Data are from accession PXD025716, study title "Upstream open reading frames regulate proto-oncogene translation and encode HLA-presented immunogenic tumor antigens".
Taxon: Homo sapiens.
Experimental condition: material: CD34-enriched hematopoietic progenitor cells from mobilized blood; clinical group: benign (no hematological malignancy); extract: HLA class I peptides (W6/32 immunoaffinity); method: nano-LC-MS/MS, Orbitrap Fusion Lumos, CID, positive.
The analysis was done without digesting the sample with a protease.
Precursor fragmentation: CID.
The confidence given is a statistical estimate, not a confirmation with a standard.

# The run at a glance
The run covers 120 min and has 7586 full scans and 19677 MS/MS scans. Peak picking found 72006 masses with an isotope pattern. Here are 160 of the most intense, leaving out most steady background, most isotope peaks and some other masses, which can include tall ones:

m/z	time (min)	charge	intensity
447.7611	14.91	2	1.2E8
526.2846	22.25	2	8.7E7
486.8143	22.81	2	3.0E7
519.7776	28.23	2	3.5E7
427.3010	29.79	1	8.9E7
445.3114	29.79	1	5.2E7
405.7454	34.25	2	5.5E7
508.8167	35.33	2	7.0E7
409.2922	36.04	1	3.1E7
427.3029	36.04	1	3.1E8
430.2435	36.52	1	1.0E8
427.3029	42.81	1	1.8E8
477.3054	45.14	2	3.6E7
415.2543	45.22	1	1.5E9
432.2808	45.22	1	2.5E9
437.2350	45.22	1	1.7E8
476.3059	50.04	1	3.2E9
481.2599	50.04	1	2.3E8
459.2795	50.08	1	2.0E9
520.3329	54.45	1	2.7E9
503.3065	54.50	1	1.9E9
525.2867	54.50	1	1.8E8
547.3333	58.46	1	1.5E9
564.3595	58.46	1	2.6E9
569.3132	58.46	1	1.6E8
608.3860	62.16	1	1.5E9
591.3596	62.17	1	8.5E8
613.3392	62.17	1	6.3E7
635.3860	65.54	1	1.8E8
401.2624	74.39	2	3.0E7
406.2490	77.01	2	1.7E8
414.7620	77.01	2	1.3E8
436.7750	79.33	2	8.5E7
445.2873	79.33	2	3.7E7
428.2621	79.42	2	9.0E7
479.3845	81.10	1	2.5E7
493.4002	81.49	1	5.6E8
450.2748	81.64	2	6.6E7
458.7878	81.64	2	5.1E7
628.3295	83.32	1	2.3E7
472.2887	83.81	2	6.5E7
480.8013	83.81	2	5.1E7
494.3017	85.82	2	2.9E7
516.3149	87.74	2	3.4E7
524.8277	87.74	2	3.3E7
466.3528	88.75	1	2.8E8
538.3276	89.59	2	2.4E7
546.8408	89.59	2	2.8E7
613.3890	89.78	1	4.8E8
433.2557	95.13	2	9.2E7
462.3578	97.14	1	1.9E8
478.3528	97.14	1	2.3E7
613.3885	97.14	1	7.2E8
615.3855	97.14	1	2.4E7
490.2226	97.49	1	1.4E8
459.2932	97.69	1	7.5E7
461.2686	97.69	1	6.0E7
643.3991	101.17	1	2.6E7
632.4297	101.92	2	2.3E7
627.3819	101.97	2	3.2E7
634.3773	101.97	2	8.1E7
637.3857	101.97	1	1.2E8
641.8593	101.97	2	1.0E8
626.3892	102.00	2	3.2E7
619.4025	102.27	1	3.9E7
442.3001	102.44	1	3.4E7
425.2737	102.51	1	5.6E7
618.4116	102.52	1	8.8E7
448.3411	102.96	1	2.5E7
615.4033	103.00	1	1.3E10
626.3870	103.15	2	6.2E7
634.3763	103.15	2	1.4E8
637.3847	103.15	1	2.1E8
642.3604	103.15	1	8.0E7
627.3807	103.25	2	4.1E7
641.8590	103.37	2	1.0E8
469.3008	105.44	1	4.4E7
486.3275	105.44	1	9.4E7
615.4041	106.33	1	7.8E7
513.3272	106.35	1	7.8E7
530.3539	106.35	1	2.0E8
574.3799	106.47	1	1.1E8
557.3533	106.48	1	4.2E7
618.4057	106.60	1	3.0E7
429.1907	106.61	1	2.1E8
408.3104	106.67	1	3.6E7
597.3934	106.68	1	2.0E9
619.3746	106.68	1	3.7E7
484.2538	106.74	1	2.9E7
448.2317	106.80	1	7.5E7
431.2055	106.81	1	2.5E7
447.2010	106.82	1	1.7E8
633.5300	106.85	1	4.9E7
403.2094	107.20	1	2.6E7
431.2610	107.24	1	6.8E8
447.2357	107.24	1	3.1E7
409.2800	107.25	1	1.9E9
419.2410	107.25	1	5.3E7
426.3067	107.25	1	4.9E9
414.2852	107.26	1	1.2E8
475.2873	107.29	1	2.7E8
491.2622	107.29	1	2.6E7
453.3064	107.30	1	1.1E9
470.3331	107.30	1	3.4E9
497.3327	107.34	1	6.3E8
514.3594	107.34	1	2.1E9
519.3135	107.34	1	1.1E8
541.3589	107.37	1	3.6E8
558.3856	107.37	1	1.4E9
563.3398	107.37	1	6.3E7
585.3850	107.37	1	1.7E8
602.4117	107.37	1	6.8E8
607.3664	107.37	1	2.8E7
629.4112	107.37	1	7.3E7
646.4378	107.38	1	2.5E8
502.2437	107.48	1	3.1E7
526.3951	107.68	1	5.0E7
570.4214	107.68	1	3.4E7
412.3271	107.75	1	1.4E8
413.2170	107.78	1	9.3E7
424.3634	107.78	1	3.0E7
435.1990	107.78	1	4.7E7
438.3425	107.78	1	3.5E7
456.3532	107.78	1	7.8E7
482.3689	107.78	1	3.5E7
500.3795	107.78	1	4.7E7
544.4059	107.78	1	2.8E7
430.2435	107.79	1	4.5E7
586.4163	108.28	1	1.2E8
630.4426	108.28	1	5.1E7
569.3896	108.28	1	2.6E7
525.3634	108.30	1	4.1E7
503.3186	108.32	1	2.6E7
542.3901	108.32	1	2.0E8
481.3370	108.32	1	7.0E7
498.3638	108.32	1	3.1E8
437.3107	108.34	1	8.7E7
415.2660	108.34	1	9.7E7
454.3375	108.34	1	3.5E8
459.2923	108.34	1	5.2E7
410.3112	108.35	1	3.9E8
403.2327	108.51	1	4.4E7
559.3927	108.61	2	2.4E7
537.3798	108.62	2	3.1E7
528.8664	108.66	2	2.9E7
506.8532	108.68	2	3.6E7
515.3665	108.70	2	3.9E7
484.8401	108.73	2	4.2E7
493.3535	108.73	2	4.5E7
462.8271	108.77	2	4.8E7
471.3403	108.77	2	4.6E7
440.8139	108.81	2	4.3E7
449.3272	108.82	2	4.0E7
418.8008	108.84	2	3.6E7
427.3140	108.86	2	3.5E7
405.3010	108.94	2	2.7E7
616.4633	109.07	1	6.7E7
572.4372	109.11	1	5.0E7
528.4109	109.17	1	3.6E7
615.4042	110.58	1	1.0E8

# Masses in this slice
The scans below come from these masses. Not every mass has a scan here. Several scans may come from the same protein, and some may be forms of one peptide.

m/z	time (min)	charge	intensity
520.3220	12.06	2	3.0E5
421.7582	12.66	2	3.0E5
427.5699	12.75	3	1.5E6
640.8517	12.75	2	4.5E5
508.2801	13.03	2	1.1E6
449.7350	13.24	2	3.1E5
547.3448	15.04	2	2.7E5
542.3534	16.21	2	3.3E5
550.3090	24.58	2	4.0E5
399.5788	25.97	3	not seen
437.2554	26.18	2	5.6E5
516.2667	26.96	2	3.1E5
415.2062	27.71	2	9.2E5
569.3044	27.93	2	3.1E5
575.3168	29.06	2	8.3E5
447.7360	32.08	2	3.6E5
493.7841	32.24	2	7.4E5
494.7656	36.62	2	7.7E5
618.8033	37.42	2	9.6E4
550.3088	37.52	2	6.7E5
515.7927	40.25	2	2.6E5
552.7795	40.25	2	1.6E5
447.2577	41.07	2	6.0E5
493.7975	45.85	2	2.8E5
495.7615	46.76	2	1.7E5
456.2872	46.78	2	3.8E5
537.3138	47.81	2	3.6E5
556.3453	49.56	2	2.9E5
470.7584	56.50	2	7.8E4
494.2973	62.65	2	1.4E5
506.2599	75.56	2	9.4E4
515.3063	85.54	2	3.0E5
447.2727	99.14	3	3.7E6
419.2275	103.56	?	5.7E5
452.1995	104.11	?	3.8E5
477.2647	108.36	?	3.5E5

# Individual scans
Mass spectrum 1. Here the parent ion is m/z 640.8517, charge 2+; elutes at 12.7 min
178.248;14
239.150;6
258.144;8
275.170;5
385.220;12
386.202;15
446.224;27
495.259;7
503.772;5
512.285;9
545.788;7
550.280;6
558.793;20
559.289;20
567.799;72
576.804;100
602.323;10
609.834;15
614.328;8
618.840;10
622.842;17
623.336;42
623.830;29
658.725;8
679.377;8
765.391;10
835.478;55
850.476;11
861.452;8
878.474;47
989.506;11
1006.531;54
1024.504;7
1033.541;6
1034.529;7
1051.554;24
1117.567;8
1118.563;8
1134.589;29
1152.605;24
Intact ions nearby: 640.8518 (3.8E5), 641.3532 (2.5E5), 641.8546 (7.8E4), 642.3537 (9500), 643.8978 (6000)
Proposed sequence: KTTDRYIQQK
Reliability: very strong, 99%
Identified fragments: 258.14 is y(2)-NH3, 275.17 is y(2), 385.22 is y(3)-H2O, 386.20 is y(3)-NH3, 446.22 is b(4), 495.26 is b(8)-NH3^2+, 503.77 is b(8)^2+, 558.79 is b(9)-H2O^2+, 559.29 is b(9)-NH3^2+, 567.80 is b(9)^2+, 576.80 is y(9)^2+, 602.32 is b(5), 679.38 is y(5), 765.39 is b(6), 835.48 is y(6), 850.48 is a(7), 861.45 is b(7)-NH3, 878.47 is b(7), 989.51 is b(8)-NH3, 1006.53 is b(8), 1033.54 is y(8)-H2O, 1034.53 is y(8)-NH3, 1051.55 is y(8), 1117.57 is b(9)-NH3, 1118.56 is b(9)-NH3 isotope, 1134.59 is b(9), 1152.61 is y(9)

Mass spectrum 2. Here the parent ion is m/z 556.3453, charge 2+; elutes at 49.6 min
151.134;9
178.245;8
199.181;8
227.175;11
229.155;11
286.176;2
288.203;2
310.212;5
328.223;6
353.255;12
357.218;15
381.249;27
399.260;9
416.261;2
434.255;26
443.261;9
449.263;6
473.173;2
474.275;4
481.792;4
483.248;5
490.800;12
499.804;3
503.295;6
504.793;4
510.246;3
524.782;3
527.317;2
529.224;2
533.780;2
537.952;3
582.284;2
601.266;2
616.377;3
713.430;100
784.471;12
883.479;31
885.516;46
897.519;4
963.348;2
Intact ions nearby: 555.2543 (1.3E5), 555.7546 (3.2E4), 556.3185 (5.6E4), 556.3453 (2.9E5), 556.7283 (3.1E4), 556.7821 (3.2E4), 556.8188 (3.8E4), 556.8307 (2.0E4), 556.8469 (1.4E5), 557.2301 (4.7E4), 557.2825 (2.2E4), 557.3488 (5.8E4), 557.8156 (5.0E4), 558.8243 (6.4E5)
Proposed sequence: ILTAPLSQRL
Reliability: very strong, 99%
Identified fragments: 199.18 is a(2), 227.18 is b(2), 286.18 is internal-LTA, 288.20 is y(2), 310.21 is b(3)-H2O, 328.22 is b(3), 357.22 is y(6)^2+, 381.25 is b(4)-H2O, 399.26 is b(4), 416.26 is y(3), 434.26 is y(8)-H2O^2+, 443.26 is y(8)^2+, 481.79 is b(9)-H2O^2+, 490.80 is b(9)^2+, 499.80 is y(9)^2+, 503.30 is y(4), 616.38 is y(5), 713.43 is y(6), 784.47 is y(7), 885.52 is y(8)

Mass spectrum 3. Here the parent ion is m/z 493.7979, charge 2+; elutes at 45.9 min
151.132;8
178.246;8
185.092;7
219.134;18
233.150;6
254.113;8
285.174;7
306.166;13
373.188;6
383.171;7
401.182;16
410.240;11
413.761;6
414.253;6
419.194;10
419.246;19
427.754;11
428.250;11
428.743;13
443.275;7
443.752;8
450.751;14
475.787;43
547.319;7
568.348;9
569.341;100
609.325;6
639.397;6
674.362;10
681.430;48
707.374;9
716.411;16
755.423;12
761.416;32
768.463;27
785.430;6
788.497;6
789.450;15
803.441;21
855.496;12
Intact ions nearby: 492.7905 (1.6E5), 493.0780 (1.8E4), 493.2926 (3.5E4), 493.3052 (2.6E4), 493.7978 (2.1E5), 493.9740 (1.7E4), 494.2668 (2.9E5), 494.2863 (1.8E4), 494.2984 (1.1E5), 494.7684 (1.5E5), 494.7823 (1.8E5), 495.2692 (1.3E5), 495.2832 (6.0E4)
Proposed sequence: TPKIGAISSL
Reliability: very strong, 98%
Identified fragments: 219.13 is y(2), 306.17 is y(3), 419.25 is y(4), 428.25 is b(9)^2+, 443.28 is y(9)^2+, 568.35 is b(6), 681.43 is b(7), 768.46 is b(8), 788.50 is y(8), 855.50 is b(9)
Probable co-eluting peptide: SPSFPRPSL (2+), giving 185.09 is b(2), 419.19 is b(4), 569.34 is y(5), 716.41 is y(6), 803.44 is y(7)

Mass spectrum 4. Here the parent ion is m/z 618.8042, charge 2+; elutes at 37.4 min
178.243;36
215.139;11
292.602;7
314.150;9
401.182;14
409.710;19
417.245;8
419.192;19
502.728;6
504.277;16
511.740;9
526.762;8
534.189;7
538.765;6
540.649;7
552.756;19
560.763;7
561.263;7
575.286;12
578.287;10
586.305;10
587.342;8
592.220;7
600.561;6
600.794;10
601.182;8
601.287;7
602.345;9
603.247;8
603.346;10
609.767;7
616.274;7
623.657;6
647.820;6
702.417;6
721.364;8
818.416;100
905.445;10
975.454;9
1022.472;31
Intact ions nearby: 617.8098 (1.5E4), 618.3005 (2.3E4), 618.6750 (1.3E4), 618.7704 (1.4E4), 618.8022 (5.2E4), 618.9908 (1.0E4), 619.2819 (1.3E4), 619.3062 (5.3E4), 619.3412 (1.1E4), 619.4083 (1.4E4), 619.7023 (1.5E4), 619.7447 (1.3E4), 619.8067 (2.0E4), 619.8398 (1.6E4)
Proposed sequence: SPFSPPSGHQPV
Reliability: very strong, 99%
Identified fragments: 215.14 is y(2), 314.15 is b(3)-H2O, 401.18 is b(4)-H2O, 409.71 is y(8)^2+, 419.19 is b(4), 502.73 is b(10)-H2O^2+, 511.74 is b(10)^2+, 526.76 is y(10)^2+, 575.29 is y(11)^2+, 721.36 is y(7), 818.42 is y(8), 905.45 is y(9), 1022.47 is b(10)

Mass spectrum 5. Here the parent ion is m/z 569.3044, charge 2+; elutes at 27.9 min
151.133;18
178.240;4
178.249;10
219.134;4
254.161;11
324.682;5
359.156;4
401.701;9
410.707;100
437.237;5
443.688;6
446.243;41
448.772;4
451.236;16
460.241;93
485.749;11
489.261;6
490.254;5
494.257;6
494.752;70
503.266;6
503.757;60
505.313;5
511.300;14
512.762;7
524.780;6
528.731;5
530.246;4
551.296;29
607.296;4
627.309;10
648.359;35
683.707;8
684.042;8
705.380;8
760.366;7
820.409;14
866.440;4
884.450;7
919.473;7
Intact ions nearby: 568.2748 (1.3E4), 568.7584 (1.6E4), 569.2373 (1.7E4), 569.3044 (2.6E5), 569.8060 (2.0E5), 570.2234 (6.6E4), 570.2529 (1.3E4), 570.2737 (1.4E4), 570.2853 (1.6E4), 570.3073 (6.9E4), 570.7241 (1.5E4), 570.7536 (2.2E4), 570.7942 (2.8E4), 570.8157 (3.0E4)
Proposed sequence: RPSGLHGDVSL
Reliability: very strong, 99%
Identified fragments: 219.13 is y(2), 254.16 is b(2), 324.68 is b(6)^2+, 359.16 is internal-GDVS, 401.70 is b(8)-H2O^2+, 410.71 is b(8)^2+, 451.24 is b(9)-H2O^2+, 460.24 is b(9)^2+, 490.25 is y(5), 494.75 is b(10)-H2O^2+, 503.76 is b(10)^2+, 511.30 is b(5), 627.31 is y(6), 648.36 is b(6), 705.38 is b(7), 820.41 is b(8), 866.44 is y(9)-H2O, 884.45 is y(9), 919.47 is b(9)

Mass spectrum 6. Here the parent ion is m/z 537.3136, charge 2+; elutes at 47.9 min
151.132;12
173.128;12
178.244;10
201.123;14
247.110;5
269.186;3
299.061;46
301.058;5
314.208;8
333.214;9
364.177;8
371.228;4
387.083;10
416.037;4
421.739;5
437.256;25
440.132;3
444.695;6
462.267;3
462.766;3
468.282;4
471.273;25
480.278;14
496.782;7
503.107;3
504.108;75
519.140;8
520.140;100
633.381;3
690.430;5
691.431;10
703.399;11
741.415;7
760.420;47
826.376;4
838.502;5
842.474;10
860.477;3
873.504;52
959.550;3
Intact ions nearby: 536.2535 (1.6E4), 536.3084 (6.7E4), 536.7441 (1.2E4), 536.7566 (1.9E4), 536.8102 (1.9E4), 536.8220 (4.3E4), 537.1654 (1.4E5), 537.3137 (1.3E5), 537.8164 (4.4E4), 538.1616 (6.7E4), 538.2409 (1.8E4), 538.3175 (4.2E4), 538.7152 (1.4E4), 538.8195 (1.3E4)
Proposed sequence: SLLGGDVVSVK
Reliability: strong, 90%
Identified fragments: 173.13 is a(2), 201.12 is b(2), 314.21 is b(3), 333.21 is y(3), 371.23 is b(4), 437.26 is y(9)^2+, 703.40 is y(7), 741.42 is b(8), 760.42 is y(8), 873.50 is y(9)

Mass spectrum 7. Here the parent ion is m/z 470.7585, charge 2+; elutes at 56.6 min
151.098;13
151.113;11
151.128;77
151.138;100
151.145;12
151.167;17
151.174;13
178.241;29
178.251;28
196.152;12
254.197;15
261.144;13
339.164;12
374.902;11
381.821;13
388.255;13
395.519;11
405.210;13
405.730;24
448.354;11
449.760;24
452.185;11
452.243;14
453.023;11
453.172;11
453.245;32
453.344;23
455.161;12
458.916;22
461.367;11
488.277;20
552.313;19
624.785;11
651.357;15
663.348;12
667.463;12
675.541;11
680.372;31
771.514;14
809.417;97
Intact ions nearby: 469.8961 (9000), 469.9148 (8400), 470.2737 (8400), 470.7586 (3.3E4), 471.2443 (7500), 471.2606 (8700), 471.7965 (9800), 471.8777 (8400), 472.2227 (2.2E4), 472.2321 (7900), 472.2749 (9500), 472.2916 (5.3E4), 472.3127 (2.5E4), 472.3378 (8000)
Proposed sequence: NPLQVGAEL
Reliability: very strong, 98%
Identified fragments: 261.14 is y(2), 453.25 is b(4), 552.31 is b(5), 663.35 is b(7)-NH3, 680.37 is b(7), 809.42 is b(8)

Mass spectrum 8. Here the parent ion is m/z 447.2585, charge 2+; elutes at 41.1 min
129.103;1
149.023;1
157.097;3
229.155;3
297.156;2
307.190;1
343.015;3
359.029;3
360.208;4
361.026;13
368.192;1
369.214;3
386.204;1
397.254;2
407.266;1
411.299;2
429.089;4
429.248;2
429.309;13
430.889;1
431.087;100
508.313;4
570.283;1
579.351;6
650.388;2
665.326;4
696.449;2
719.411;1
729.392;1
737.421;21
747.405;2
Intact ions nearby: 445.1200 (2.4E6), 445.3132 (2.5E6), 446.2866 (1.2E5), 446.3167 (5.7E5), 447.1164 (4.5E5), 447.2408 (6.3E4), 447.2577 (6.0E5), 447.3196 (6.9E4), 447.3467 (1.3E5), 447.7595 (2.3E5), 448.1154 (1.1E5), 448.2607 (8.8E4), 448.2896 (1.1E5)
Proposed sequence: GVSAATFLK
Reliability: very strong, 99%
Identified fragments: 129.10 is a(2), 157.10 is b(2), 297.16 is b(4)-H2O, 360.21 is y(7)-H2O^2+, 368.19 is b(5)-H2O, 369.21 is y(7)^2+, 386.20 is b(5), 407.27 is y(3), 508.31 is y(4), 579.35 is y(5), 650.39 is y(6), 719.41 is y(7)-H2O, 729.39 is b(8)-H2O, 737.42 is y(7), 747.41 is b(8)

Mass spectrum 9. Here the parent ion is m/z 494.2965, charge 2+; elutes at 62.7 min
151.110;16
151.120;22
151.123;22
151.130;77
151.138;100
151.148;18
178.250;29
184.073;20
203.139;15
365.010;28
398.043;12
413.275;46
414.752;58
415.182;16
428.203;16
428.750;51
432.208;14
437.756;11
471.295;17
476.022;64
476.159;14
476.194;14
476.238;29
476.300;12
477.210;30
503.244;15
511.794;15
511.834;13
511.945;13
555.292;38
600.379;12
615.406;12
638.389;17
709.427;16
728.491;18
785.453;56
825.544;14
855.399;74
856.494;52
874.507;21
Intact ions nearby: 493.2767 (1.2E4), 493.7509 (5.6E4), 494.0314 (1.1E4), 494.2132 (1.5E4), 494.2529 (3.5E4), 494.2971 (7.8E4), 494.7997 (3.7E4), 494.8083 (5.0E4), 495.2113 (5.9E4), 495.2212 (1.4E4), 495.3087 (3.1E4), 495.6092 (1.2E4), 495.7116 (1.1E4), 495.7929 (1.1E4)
Proposed sequence: LPKADIFAL
Reliability: strong, 95%
Identified fragments: 203.14 is y(2), 428.75 is b(8)^2+, 437.76 is y(8)^2+, 638.39 is b(6), 785.45 is b(7), 856.49 is b(8), 874.51 is y(8)

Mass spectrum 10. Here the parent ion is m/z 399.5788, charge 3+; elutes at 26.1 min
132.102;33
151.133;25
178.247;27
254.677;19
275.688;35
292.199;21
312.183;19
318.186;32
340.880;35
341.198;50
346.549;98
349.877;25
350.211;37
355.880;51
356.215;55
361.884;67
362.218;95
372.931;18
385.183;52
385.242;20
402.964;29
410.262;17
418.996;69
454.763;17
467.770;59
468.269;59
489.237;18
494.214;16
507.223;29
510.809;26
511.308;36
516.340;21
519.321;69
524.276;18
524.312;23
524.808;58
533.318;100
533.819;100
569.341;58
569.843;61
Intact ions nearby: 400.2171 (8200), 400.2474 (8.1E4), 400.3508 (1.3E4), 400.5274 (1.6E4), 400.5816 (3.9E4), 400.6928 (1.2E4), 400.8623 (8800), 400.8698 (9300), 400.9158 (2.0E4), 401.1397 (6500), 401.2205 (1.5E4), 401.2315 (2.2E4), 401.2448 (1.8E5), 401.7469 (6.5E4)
Proposed sequence: RPRRDIGTIL
Reliability: strong, 90%
Identified fragments: 132.10 is y(1), 341.20 is b(5)^2+, 385.24 is y(4)-H2O, 410.26 is b(3), 467.77 is b(8)-H2O^2+, 468.27 is b(8)-H2O^2+ isotope, 516.34 is y(5), 524.31 is b(9)-H2O^2+, 524.81 is b(9)-NH3^2+, 533.32 is b(9)^2+, 533.82 is b(9)^2+ isotope

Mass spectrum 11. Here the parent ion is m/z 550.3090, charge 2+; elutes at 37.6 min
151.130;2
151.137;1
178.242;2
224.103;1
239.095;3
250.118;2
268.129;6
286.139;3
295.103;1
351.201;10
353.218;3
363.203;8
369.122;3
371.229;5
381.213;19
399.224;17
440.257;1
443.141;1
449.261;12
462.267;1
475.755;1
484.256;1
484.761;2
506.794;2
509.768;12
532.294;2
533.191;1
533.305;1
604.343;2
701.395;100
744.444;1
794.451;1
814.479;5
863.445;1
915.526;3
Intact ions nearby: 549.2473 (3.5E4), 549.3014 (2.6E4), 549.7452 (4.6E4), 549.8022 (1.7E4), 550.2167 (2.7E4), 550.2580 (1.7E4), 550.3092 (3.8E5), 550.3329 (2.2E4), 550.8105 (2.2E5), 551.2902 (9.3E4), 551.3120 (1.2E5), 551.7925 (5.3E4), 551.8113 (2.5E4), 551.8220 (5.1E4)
Proposed sequence: SPTLPAARSSL
Reliability: very strong, 99%
Identified fragments: 268.13 is b(3)-H2O, 286.14 is b(3), 351.20 is y(7)^2+, 353.22 is internal-LPAA, 371.23 is a(4), 381.21 is b(4)-H2O, 399.22 is b(4), 449.26 is y(9)-H2O^2+, 462.27 is y(4), 475.76 is b(10)-H2O^2+, 484.76 is b(10)^2+, 506.79 is y(10)^2+, 533.31 is y(5), 604.34 is y(6), 701.40 is y(7), 794.45 is b(8), 814.48 is y(8), 915.53 is y(9)

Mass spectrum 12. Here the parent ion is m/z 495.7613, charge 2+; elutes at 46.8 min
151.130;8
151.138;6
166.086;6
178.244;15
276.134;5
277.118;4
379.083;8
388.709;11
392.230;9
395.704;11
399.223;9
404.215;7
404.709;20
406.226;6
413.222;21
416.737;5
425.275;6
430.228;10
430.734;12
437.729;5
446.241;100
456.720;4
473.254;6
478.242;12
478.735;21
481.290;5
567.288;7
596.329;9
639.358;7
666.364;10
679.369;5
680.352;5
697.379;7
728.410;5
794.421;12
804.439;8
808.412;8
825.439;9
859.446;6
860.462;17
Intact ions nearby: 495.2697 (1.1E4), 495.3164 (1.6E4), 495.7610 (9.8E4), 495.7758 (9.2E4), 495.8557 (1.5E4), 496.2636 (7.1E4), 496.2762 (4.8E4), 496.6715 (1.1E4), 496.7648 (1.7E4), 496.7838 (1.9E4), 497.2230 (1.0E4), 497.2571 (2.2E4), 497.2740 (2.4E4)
Proposed sequence: WPRGVTQF
Reliability: very strong, 99%
Identified fragments: 166.09 is y(1), 276.13 is y(2)-H2O, 277.12 is y(2)-NH3, 404.22 is b(7)-H2O^2+, 404.71 is b(7)-NH3^2+, 413.22 is b(7)^2+, 596.33 is b(5), 639.36 is internal-PRGVTQ, 679.37 is b(6)-H2O, 680.35 is b(6)-NH3, 697.38 is b(6), 804.44 is y(7), 808.41 is b(7)-NH3, 825.44 is b(7)
Probable co-eluting peptide: VPQFKQML (2+), giving 666.36 is y(5), 728.41 is b(6), 794.42 is y(6), 859.45 is b(7)

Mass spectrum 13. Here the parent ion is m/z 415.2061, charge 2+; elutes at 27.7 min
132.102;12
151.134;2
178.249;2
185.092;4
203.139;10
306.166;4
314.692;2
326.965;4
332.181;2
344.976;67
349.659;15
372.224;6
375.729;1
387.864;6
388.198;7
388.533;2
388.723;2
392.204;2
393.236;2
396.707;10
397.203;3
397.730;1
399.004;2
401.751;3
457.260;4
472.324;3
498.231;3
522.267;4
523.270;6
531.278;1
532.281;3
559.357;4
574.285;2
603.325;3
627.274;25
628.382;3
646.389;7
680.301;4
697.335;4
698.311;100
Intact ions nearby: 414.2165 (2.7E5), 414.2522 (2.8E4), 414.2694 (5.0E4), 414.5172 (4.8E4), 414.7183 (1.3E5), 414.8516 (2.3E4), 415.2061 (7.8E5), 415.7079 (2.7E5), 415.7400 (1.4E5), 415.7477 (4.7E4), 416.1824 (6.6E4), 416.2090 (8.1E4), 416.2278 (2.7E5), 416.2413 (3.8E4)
Proposed sequence: SPAGGGAEAL
Reliability: very strong, 99%
Identified fragments: 132.10 is y(1), 185.09 is b(2), 203.14 is y(2), 332.18 is y(3), 498.23 is b(7), 574.29 is y(7), 627.27 is b(8), 680.30 is b(9)-H2O, 698.31 is b(9)

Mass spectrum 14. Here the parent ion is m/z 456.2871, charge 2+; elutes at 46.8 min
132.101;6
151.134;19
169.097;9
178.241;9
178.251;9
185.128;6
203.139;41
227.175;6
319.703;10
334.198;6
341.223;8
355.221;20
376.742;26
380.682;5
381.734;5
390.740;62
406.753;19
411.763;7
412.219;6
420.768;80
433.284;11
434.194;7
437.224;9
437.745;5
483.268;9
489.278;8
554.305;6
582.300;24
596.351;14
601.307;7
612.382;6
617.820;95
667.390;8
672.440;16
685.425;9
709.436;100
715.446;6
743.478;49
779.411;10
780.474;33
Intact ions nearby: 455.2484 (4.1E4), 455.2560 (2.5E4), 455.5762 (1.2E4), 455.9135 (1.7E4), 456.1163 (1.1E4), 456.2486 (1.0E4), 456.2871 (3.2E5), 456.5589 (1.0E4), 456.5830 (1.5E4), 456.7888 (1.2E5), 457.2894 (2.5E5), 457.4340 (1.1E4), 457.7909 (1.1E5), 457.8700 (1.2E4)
Proposed sequence: APASRLLAL
Reliability: strong, 95%
Identified fragments: 132.10 is y(1), 169.10 is b(2), 185.13 is y(2)-H2O, 203.14 is y(2), 227.18 is internal-LL, 355.22 is b(7)^2+, 381.73 is b(8)-H2O^2+, 390.74 is b(8)^2+, 411.76 is y(8)-H2O^2+, 420.77 is y(8)^2+, 483.27 is b(5), 596.35 is b(6), 672.44 is y(6), 709.44 is b(7), 743.48 is y(7), 780.47 is b(8)

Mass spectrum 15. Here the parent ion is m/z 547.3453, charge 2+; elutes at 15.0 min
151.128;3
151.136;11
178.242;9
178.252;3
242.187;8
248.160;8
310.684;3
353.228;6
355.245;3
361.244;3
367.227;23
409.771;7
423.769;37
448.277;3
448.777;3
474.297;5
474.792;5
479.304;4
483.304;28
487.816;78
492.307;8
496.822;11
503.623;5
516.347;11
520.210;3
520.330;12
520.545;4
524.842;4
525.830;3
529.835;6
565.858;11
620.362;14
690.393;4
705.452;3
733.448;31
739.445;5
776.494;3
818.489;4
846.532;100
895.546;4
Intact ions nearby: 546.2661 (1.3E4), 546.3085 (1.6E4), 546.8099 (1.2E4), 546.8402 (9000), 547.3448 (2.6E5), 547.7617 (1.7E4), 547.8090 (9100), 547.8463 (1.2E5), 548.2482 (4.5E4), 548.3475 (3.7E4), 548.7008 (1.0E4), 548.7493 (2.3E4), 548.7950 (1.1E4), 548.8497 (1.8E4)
Proposed sequence: VVRHQLLKT
Reliability: very strong, 99%
Identified fragments: 242.19 is internal-LK, 248.16 is y(2), 310.68 is b(5)^2+, 355.25 is b(3), 361.24 is y(3), 367.23 is b(6)^2+, 423.77 is b(7)^2+, 448.28 is y(7)^2+, 474.30 is b(4)-H2O, 479.30 is b(8)-NH3^2+, 487.82 is b(8)^2+, 492.31 is b(4), 620.36 is b(5), 705.45 is a(6), 733.45 is b(6), 739.45 is y(6), 846.53 is b(7), 895.55 is y(7)

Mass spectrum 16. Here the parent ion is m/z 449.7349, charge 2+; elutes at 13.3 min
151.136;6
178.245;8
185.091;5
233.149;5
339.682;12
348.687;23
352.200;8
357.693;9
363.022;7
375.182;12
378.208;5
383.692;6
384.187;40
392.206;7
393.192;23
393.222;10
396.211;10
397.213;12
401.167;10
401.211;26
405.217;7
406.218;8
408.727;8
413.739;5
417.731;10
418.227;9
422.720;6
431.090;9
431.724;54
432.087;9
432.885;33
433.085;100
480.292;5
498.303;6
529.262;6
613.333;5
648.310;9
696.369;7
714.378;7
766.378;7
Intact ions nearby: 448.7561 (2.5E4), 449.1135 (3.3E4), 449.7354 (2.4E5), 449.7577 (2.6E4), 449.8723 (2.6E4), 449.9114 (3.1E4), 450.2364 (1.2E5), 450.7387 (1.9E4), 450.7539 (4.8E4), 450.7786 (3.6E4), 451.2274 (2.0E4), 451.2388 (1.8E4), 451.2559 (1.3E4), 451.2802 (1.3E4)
Proposed sequence: SPTDKHTL
Reliability: very strong, 99%
Identified fragments: 185.09 is b(2), 233.15 is y(2), 348.69 is y(6)-H2O^2+, 352.20 is y(3)-H2O, 357.69 is y(6)^2+, 375.18 is b(7)-H2O^2+, 384.19 is b(7)^2+, 397.21 is y(7)-H2O^2+, 401.17 is b(4), 406.22 is y(7)^2+, 480.29 is y(4)-H2O, 498.30 is y(4), 529.26 is b(5), 613.33 is y(5), 648.31 is b(6)-H2O, 696.37 is y(6)-H2O, 714.38 is y(6)

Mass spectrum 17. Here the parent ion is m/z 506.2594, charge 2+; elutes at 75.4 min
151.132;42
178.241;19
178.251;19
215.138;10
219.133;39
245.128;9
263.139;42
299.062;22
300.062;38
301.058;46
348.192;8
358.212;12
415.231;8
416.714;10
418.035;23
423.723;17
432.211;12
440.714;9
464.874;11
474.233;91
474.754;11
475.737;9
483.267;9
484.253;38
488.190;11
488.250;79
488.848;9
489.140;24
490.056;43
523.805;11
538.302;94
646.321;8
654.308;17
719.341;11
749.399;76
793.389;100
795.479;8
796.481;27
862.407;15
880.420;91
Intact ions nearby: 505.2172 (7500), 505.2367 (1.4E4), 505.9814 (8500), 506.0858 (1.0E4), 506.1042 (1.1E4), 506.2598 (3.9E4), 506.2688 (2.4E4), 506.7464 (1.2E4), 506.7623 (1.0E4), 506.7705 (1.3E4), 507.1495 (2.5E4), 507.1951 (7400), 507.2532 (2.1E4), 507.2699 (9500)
Proposed sequence: FPIGSSGFSL
Reliability: very strong, 98%
Identified fragments: 219.13 is y(2), 245.13 is b(2), 348.19 is y(3)-H2O, 358.21 is b(3), 415.23 is b(4), 484.25 is b(5)-H2O, 646.32 is b(7), 654.31 is y(7), 793.39 is b(8), 862.41 is b(9)-H2O, 880.42 is b(9)

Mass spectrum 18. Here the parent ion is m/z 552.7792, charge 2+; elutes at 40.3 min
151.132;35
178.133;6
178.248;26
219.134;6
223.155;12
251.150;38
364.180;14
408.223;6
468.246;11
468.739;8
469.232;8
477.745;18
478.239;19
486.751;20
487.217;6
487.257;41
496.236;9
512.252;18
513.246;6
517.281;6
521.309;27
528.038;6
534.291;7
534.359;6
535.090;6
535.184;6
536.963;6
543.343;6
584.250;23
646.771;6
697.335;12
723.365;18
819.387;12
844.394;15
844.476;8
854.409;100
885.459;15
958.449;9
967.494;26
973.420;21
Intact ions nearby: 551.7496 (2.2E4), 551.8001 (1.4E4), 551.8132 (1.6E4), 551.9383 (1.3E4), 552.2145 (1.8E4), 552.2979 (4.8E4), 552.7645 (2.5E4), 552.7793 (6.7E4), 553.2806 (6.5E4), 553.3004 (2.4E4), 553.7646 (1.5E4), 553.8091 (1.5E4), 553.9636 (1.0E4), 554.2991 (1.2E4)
Proposed sequence: HLMSDLFNK
Reliability: very strong, 99%
Identified fragments: 223.16 is a(2), 251.15 is b(2), 364.18 is b(3)-H2O, 408.22 is y(3), 521.31 is y(4), 584.25 is b(5), 697.34 is b(6), 723.37 is y(6), 844.39 is b(7), 854.41 is y(7), 958.45 is b(8), 967.49 is y(8)

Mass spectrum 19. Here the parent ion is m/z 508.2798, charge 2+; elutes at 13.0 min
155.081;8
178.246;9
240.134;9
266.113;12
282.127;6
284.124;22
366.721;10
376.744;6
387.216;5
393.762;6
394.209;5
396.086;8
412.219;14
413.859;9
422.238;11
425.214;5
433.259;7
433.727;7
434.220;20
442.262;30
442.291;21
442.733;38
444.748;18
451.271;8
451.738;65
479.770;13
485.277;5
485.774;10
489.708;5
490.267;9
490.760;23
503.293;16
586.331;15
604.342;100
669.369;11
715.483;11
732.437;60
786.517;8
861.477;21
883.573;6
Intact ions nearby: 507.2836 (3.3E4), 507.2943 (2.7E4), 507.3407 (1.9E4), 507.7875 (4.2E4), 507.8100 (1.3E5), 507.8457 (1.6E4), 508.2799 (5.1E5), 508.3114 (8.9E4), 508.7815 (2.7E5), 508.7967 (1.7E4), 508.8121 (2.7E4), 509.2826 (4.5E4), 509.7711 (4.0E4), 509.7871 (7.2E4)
Proposed sequence: GPEKTRSQL
Reliability: very strong, 99%
Identified fragments: 155.08 is b(2), 266.11 is b(3)-H2O, 284.12 is b(3), 366.72 is y(6)^2+, 394.21 is b(4)-H2O, 412.22 is b(4), 422.24 is y(7)-H2O^2+, 433.73 is b(8)-H2O^2+, 434.22 is b(8)-NH3^2+, 442.73 is b(8)^2+, 479.77 is y(8)^2+, 503.29 is y(4), 586.33 is y(5)-H2O, 604.34 is y(5), 669.37 is b(6), 732.44 is y(6), 861.48 is y(7)

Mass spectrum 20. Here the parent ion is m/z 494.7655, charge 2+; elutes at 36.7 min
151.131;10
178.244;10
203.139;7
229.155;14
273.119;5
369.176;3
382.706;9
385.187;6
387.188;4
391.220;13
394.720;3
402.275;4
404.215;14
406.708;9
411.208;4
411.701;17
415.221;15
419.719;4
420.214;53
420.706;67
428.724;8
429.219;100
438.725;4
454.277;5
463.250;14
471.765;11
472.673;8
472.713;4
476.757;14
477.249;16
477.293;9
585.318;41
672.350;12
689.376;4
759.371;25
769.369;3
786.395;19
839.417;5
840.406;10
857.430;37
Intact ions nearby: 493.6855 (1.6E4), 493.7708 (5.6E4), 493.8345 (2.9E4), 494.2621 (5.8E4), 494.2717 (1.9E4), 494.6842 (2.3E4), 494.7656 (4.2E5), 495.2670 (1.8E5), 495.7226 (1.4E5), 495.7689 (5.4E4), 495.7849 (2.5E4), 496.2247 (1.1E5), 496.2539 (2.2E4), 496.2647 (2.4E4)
Proposed sequence: SPRLMSNAL
Reliability: very strong, 99%
Identified fragments: 203.14 is y(2), 273.12 is internal-SNA, 385.19 is b(7)-NH3^2+, 387.19 is y(4)-NH3, 404.22 is y(4), 420.21 is b(8)-H2O^2+, 420.71 is b(8)-NH3^2+, 429.22 is b(8)^2+, 454.28 is b(4), 585.32 is b(5), 672.35 is b(6), 769.37 is b(7)-NH3, 786.40 is b(7), 839.42 is b(8)-H2O, 840.41 is b(8)-NH3, 857.43 is b(8)

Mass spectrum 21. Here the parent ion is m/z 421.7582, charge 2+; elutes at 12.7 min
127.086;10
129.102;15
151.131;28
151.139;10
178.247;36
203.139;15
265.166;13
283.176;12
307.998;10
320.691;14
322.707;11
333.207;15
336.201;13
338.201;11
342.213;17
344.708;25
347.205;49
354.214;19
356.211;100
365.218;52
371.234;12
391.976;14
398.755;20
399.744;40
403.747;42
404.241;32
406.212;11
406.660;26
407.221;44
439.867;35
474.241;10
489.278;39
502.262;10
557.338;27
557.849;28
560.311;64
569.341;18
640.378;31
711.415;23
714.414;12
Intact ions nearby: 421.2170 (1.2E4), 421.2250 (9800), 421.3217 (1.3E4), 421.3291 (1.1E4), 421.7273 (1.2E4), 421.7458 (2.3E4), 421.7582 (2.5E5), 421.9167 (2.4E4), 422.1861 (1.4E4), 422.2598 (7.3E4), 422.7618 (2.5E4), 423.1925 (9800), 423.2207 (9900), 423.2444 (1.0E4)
Proposed sequence: GPKKGTAAL
Reliability: moderate, 80%
Identified fragments: 127.09 is a(2), 203.14 is y(2), 265.17 is b(3)-H2O, 283.18 is b(3), 320.69 is b(7)^2+, 347.21 is b(8)-H2O^2+, 356.21 is b(8)^2+, 569.34 is b(6), 640.38 is b(7), 711.42 is b(8)

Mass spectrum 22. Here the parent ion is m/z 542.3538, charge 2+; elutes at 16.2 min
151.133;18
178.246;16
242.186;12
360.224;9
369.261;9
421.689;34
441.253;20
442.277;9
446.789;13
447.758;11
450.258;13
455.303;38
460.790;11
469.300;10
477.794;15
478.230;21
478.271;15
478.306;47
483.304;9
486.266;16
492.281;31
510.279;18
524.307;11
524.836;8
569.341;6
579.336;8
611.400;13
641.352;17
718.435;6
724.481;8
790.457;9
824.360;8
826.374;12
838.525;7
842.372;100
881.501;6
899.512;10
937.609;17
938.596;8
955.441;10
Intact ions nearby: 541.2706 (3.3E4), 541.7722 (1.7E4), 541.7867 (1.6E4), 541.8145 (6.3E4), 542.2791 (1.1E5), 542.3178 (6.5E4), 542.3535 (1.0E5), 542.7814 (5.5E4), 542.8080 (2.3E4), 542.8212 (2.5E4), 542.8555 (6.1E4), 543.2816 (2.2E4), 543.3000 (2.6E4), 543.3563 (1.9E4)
Proposed sequence: RVLNKLGGVK
Reliability: strong, 90%
Identified fragments: 360.22 is y(4), 369.26 is b(3), 460.79 is b(9)-NH3^2+, 469.30 is b(9)^2+, 483.30 is b(4), 611.40 is b(5), 724.48 is b(6), 838.53 is b(8)

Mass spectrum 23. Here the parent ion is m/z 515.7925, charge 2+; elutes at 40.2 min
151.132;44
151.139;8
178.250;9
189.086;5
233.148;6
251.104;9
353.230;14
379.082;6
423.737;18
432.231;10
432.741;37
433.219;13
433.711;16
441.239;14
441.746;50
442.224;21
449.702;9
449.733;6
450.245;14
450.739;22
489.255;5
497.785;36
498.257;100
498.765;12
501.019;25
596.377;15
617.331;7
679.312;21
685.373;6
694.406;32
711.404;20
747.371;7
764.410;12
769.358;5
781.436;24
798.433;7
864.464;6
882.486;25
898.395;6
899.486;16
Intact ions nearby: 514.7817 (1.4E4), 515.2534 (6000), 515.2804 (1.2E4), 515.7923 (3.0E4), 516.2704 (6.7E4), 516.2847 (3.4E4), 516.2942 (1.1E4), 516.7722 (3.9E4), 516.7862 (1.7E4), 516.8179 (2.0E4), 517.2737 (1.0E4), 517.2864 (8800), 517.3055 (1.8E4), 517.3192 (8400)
Proposed sequence: APKSVLDSTL
Reliability: strong, 90%
Identified fragments: 233.15 is y(2), 441.24 is b(9)-H2O^2+, 450.25 is b(9)^2+, 596.38 is b(6), 711.40 is b(7), 798.43 is b(8), 899.49 is b(9)

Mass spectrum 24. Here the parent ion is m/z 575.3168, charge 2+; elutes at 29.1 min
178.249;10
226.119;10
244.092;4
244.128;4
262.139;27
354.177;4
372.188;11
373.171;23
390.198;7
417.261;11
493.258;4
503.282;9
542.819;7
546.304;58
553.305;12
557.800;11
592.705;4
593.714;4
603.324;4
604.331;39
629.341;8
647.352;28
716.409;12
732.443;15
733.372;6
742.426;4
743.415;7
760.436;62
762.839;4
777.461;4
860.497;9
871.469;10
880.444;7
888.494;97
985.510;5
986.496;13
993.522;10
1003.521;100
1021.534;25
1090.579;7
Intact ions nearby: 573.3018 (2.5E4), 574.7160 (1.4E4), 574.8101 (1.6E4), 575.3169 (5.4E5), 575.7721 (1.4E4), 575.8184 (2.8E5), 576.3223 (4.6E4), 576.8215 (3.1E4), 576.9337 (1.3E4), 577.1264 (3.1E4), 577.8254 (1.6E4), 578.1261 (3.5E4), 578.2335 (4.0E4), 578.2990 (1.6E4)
Proposed sequence: RIFETLQDK
Reliability: very strong, 99%
Identified fragments: 244.09 is internal-QD, 244.13 is y(2)-H2O, 262.14 is y(2), 372.19 is y(3)-H2O, 373.17 is y(3)-NH3, 390.20 is y(3), 417.26 is b(3), 493.26 is b(8)-H2O^2+, 503.28 is y(4), 546.30 is b(4), 604.33 is y(5), 629.34 is b(5)-H2O, 647.35 is b(5), 732.44 is a(6), 733.37 is y(6), 742.43 is b(6)-H2O, 743.42 is b(6)-NH3, 760.44 is b(6), 860.50 is a(7), 871.47 is b(7)-NH3, 880.44 is y(7), 888.49 is b(7), 985.51 is b(8)-H2O, 986.50 is b(8)-NH3, 993.52 is y(8), 1003.52 is b(8)

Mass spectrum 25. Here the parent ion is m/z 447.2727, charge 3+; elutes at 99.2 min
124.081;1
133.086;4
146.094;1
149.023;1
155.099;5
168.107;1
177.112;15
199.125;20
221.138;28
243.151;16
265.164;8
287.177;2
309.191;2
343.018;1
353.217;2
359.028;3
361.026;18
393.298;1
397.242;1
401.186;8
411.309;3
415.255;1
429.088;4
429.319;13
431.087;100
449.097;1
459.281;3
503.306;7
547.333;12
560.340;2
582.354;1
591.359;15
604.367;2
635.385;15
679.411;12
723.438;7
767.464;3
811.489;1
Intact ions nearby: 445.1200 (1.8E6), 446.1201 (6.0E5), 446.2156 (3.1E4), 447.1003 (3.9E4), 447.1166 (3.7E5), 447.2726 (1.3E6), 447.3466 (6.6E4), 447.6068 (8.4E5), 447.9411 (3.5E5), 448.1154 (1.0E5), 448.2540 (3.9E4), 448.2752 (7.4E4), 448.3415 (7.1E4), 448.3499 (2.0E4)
Proposed sequence: no confident match

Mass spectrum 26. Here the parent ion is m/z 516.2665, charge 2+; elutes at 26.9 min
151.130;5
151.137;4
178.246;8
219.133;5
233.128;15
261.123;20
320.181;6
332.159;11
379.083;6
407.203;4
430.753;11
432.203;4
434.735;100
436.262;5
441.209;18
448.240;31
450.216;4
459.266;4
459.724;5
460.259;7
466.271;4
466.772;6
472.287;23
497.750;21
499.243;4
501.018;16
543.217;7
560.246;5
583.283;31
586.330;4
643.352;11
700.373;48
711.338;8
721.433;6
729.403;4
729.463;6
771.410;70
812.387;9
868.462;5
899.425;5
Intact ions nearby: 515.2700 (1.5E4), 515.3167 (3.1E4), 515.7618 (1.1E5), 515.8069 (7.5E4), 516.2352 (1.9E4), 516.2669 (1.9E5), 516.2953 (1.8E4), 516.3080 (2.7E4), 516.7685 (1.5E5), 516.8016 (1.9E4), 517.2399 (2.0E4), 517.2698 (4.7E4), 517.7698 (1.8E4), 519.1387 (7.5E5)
Proposed sequence: YPAGGNPRSL
Reliability: very strong, 99%
Identified fragments: 219.13 is y(2), 233.13 is a(2), 261.12 is b(2), 332.16 is b(3), 407.20 is b(8)^2+, 434.74 is y(9)^2+, 472.29 is y(4), 543.22 is b(6)-NH3, 560.25 is b(6), 586.33 is y(5), 643.35 is y(6), 700.37 is y(7), 771.41 is y(8), 868.46 is y(9)

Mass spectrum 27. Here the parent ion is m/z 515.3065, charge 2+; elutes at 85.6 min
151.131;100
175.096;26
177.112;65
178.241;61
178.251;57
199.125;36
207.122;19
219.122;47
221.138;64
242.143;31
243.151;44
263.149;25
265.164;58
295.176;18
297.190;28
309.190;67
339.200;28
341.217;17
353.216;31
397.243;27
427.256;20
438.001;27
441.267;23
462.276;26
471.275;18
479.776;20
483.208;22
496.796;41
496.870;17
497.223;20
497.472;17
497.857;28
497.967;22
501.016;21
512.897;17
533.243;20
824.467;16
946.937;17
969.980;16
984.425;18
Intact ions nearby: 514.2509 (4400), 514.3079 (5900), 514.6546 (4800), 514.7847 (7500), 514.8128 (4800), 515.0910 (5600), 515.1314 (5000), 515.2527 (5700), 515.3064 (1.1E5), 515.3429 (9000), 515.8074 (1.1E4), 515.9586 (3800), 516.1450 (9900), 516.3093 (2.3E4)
Proposed sequence: no reliable match

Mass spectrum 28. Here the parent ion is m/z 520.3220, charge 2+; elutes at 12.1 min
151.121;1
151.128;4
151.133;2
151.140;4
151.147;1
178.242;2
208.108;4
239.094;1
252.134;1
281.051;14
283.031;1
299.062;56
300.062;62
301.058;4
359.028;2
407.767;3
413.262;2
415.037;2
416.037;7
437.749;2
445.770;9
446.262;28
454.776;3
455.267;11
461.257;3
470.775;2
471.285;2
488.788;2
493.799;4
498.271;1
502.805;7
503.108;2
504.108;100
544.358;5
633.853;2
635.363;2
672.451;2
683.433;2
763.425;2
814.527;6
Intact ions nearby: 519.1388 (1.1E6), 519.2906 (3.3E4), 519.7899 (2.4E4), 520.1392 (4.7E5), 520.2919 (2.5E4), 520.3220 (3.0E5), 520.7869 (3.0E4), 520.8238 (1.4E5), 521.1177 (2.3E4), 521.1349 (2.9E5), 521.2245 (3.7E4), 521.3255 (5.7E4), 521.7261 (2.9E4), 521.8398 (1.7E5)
Proposed sequence: QPAAKRQKL
Reliability: very strong, 99%
Identified fragments: 208.11 is b(2)-H2O, 407.77 is y(7)^2+, 445.77 is b(8)-H2O^2+, 446.26 is b(8)-NH3^2+, 454.78 is b(8)^2+, 544.36 is y(4), 635.36 is b(6)-NH3, 672.45 is y(5), 763.43 is b(7)-NH3, 814.53 is y(7)

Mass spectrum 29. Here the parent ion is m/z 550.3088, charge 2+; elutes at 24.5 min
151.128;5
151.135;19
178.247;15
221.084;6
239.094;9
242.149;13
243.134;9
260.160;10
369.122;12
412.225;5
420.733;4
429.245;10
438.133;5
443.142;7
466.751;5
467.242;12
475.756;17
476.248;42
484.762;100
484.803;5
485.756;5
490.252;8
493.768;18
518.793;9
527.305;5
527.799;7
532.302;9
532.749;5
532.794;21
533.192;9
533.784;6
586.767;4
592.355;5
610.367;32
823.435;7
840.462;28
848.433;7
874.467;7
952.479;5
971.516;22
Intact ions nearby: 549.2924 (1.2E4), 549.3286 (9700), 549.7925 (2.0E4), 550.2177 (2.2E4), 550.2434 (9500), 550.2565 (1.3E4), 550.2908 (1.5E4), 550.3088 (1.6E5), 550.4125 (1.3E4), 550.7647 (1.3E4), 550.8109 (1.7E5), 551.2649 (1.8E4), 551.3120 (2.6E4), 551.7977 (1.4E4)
Proposed sequence: KPRLDTEQL
Reliability: very strong, 99%
Identified fragments: 242.15 is y(2)-H2O, 243.13 is y(2)-NH3, 260.16 is y(2), 420.73 is b(7)^2+, 475.76 is b(8)-H2O^2+, 476.25 is b(8)-NH3^2+, 484.76 is b(8)^2+, 490.25 is y(4), 592.36 is b(5)-H2O, 610.37 is b(5), 823.44 is b(7)-NH3, 840.46 is b(7), 874.47 is y(7), 971.52 is y(8)

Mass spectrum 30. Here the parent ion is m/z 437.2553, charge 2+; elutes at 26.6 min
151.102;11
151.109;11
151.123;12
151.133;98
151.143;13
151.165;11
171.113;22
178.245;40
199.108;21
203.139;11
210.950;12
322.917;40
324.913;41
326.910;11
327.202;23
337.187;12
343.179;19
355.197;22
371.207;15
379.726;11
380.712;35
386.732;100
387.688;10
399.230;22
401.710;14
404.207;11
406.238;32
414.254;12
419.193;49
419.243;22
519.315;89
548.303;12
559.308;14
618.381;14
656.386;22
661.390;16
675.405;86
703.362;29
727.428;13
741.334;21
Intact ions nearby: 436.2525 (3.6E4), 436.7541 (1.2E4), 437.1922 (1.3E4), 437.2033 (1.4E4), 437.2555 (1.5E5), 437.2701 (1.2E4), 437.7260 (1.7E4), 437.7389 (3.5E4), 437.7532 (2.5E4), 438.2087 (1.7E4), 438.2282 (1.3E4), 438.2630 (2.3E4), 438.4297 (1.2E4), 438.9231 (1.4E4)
Proposed sequence: TPGVGKTTL
Reliability: very strong, 99%
Identified fragments: 171.11 is a(2), 199.11 is b(2), 327.20 is a(4), 337.19 is b(4)-H2O, 355.20 is b(4), 386.73 is y(8)^2+, 519.32 is y(5), 618.38 is y(6), 675.41 is y(7)

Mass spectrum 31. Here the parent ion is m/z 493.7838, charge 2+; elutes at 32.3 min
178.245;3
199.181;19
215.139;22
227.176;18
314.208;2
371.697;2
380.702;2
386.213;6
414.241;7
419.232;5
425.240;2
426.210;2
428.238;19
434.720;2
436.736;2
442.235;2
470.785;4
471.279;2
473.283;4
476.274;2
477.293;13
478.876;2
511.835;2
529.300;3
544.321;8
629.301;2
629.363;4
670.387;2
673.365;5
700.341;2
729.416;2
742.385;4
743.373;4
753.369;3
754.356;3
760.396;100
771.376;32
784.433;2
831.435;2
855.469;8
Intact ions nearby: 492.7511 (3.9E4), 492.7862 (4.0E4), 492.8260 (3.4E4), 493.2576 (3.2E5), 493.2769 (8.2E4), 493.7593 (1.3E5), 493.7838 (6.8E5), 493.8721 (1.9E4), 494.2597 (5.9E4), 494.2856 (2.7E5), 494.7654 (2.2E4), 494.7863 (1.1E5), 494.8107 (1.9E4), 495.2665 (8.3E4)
Proposed sequence: IISEARNAL
Reliability: very strong, 99%
Identified fragments: 199.18 is a(2), 227.18 is b(2), 314.21 is b(3), 371.70 is y(7)-H2O^2+, 380.70 is y(7)^2+, 419.23 is b(8)-H2O^2+, 425.24 is b(4)-H2O, 428.24 is b(8)^2+, 473.28 is y(4), 544.32 is y(5), 670.39 is b(6), 673.37 is y(6), 742.39 is y(7)-H2O, 743.37 is y(7)-NH3, 760.40 is y(7), 784.43 is b(7), 855.47 is b(8)

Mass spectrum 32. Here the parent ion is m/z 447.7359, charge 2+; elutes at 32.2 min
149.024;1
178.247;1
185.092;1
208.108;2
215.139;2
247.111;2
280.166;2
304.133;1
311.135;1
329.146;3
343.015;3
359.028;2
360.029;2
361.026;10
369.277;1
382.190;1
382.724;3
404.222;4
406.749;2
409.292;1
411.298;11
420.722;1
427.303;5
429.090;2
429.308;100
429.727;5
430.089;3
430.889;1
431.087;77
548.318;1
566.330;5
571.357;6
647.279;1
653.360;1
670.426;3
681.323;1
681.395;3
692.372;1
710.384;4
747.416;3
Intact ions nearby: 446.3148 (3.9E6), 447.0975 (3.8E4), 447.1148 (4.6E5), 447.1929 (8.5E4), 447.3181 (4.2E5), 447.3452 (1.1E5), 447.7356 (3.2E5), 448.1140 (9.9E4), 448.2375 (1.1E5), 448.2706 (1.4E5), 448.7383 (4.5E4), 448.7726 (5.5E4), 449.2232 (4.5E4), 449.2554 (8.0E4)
Proposed sequence: SPGSPLHSL
Reliability: weak, 45%
Alternatives: SPGSPIHSL [weak, 45%]
The I/L forms fit the peaks equally well.
Identified fragments for the leading candidate: 185.09 is b(2), 311.14 is b(4)-H2O, 329.15 is b(4), 382.19 is b(8)^2+, 404.22 is y(8)^2+, 548.32 is y(5)-H2O, 566.33 is y(5), 653.36 is y(6), 692.37 is y(7)-H2O, 710.38 is y(7)

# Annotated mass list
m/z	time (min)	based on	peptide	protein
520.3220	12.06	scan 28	QPAAKRQKL	MTA2
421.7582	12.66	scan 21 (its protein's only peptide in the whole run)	GPKKGTAAL (uncertain)	POLD3, if the peptide is right (rests on one peptide)
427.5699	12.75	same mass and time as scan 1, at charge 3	KTTDRYIQQK	MTA2
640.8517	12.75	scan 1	KTTDRYIQQK	MTA2
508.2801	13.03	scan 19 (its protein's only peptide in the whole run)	GPEKTRSQL	STXBP2 (rests on one peptide)
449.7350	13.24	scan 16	SPTDKHTL	ATP2B1 (or a close relative)
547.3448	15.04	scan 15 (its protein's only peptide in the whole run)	VVRHQLLKT	COX7C (rests on one peptide)
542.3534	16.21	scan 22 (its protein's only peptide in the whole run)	RVLNKLGGVK	ATOX1 (rests on one peptide)
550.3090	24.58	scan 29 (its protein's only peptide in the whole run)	KPRLDTEQL	TLK2 (rests on one peptide)
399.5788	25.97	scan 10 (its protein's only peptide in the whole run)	RPRRDIGTIL	MIDN (rests on one peptide)
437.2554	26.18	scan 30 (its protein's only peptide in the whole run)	TPGVGKTTL	AK6 (rests on one peptide)
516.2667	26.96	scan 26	YPAGGNPRSL	ZNF496
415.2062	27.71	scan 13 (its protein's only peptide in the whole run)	SPAGGGAEAL	TRIM28 (rests on one peptide)
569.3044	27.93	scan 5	RPSGLHGDVSL	TUT1
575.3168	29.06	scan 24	RIFETLQDK	TFIP11
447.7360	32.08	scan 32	SPGSPLHSL (I or L uncertain)	ATP2B1 (or a close relative)
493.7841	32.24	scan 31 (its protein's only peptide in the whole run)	IISEARNAL	ARMC2 (rests on one peptide)
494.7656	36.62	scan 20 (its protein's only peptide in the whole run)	SPRLMSNAL	MTCH1 (rests on one peptide)
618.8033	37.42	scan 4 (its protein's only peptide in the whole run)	SPFSPPSGHQPV	CCDC9 (rests on one peptide)
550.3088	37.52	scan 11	SPTLPAARSSL	ZC3HAV1
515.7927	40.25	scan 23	APKSVLDSTL	MDN1
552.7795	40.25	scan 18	HLMSDLFNK	WASH2P (or a close relative)
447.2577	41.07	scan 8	GVSAATFLK	EIF3CL (or a close relative)
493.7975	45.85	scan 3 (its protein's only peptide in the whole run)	TPKIGAISSL	CHD6 (rests on one peptide)
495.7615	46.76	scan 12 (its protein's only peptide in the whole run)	WPRGVTQF	NUDT21 (rests on one peptide)
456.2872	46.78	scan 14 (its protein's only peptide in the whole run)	APASRLLAL	JMJD8 (rests on one peptide)
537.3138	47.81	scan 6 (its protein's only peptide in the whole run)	SLLGGDVVSVK	TSC22D3 (rests on one peptide)
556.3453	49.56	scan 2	ILTAPLSQRL	MDN1
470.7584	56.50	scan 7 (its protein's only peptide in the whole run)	NPLQVGAEL	MAZ (rests on one peptide)
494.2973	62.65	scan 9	LPKADIFAL	WEE1 (or a close relative)
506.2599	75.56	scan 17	FPIGSSGFSL	NUP153
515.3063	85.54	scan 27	unassigned	-
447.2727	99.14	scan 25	likely an ethoxylated polymer, one of a series 44.026 Da apart in neutral mass	-
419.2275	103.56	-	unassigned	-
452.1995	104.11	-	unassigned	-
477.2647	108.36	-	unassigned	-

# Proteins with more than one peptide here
- Scans 1 and 28: 2 peptides of Metastasis-associated protein MTA2 (MTA2, O94776). These scans cover residues 311-320 and 588-596 of its 668 residues.
- Scans 2 and 23: 2 peptides of Midasin (MDN1, Q9NU22). These scans cover residues 3046-3055 and 5318-5327 of its 5596 residues.
- Scans 16 and 32: 2 peptides of Plasma membrane calcium-transporting ATPase 1 (ATP2B1, P20020). These scans cover residues 769-776 and 1208-1216 of its 1220 residues. Each could also come from a close relative.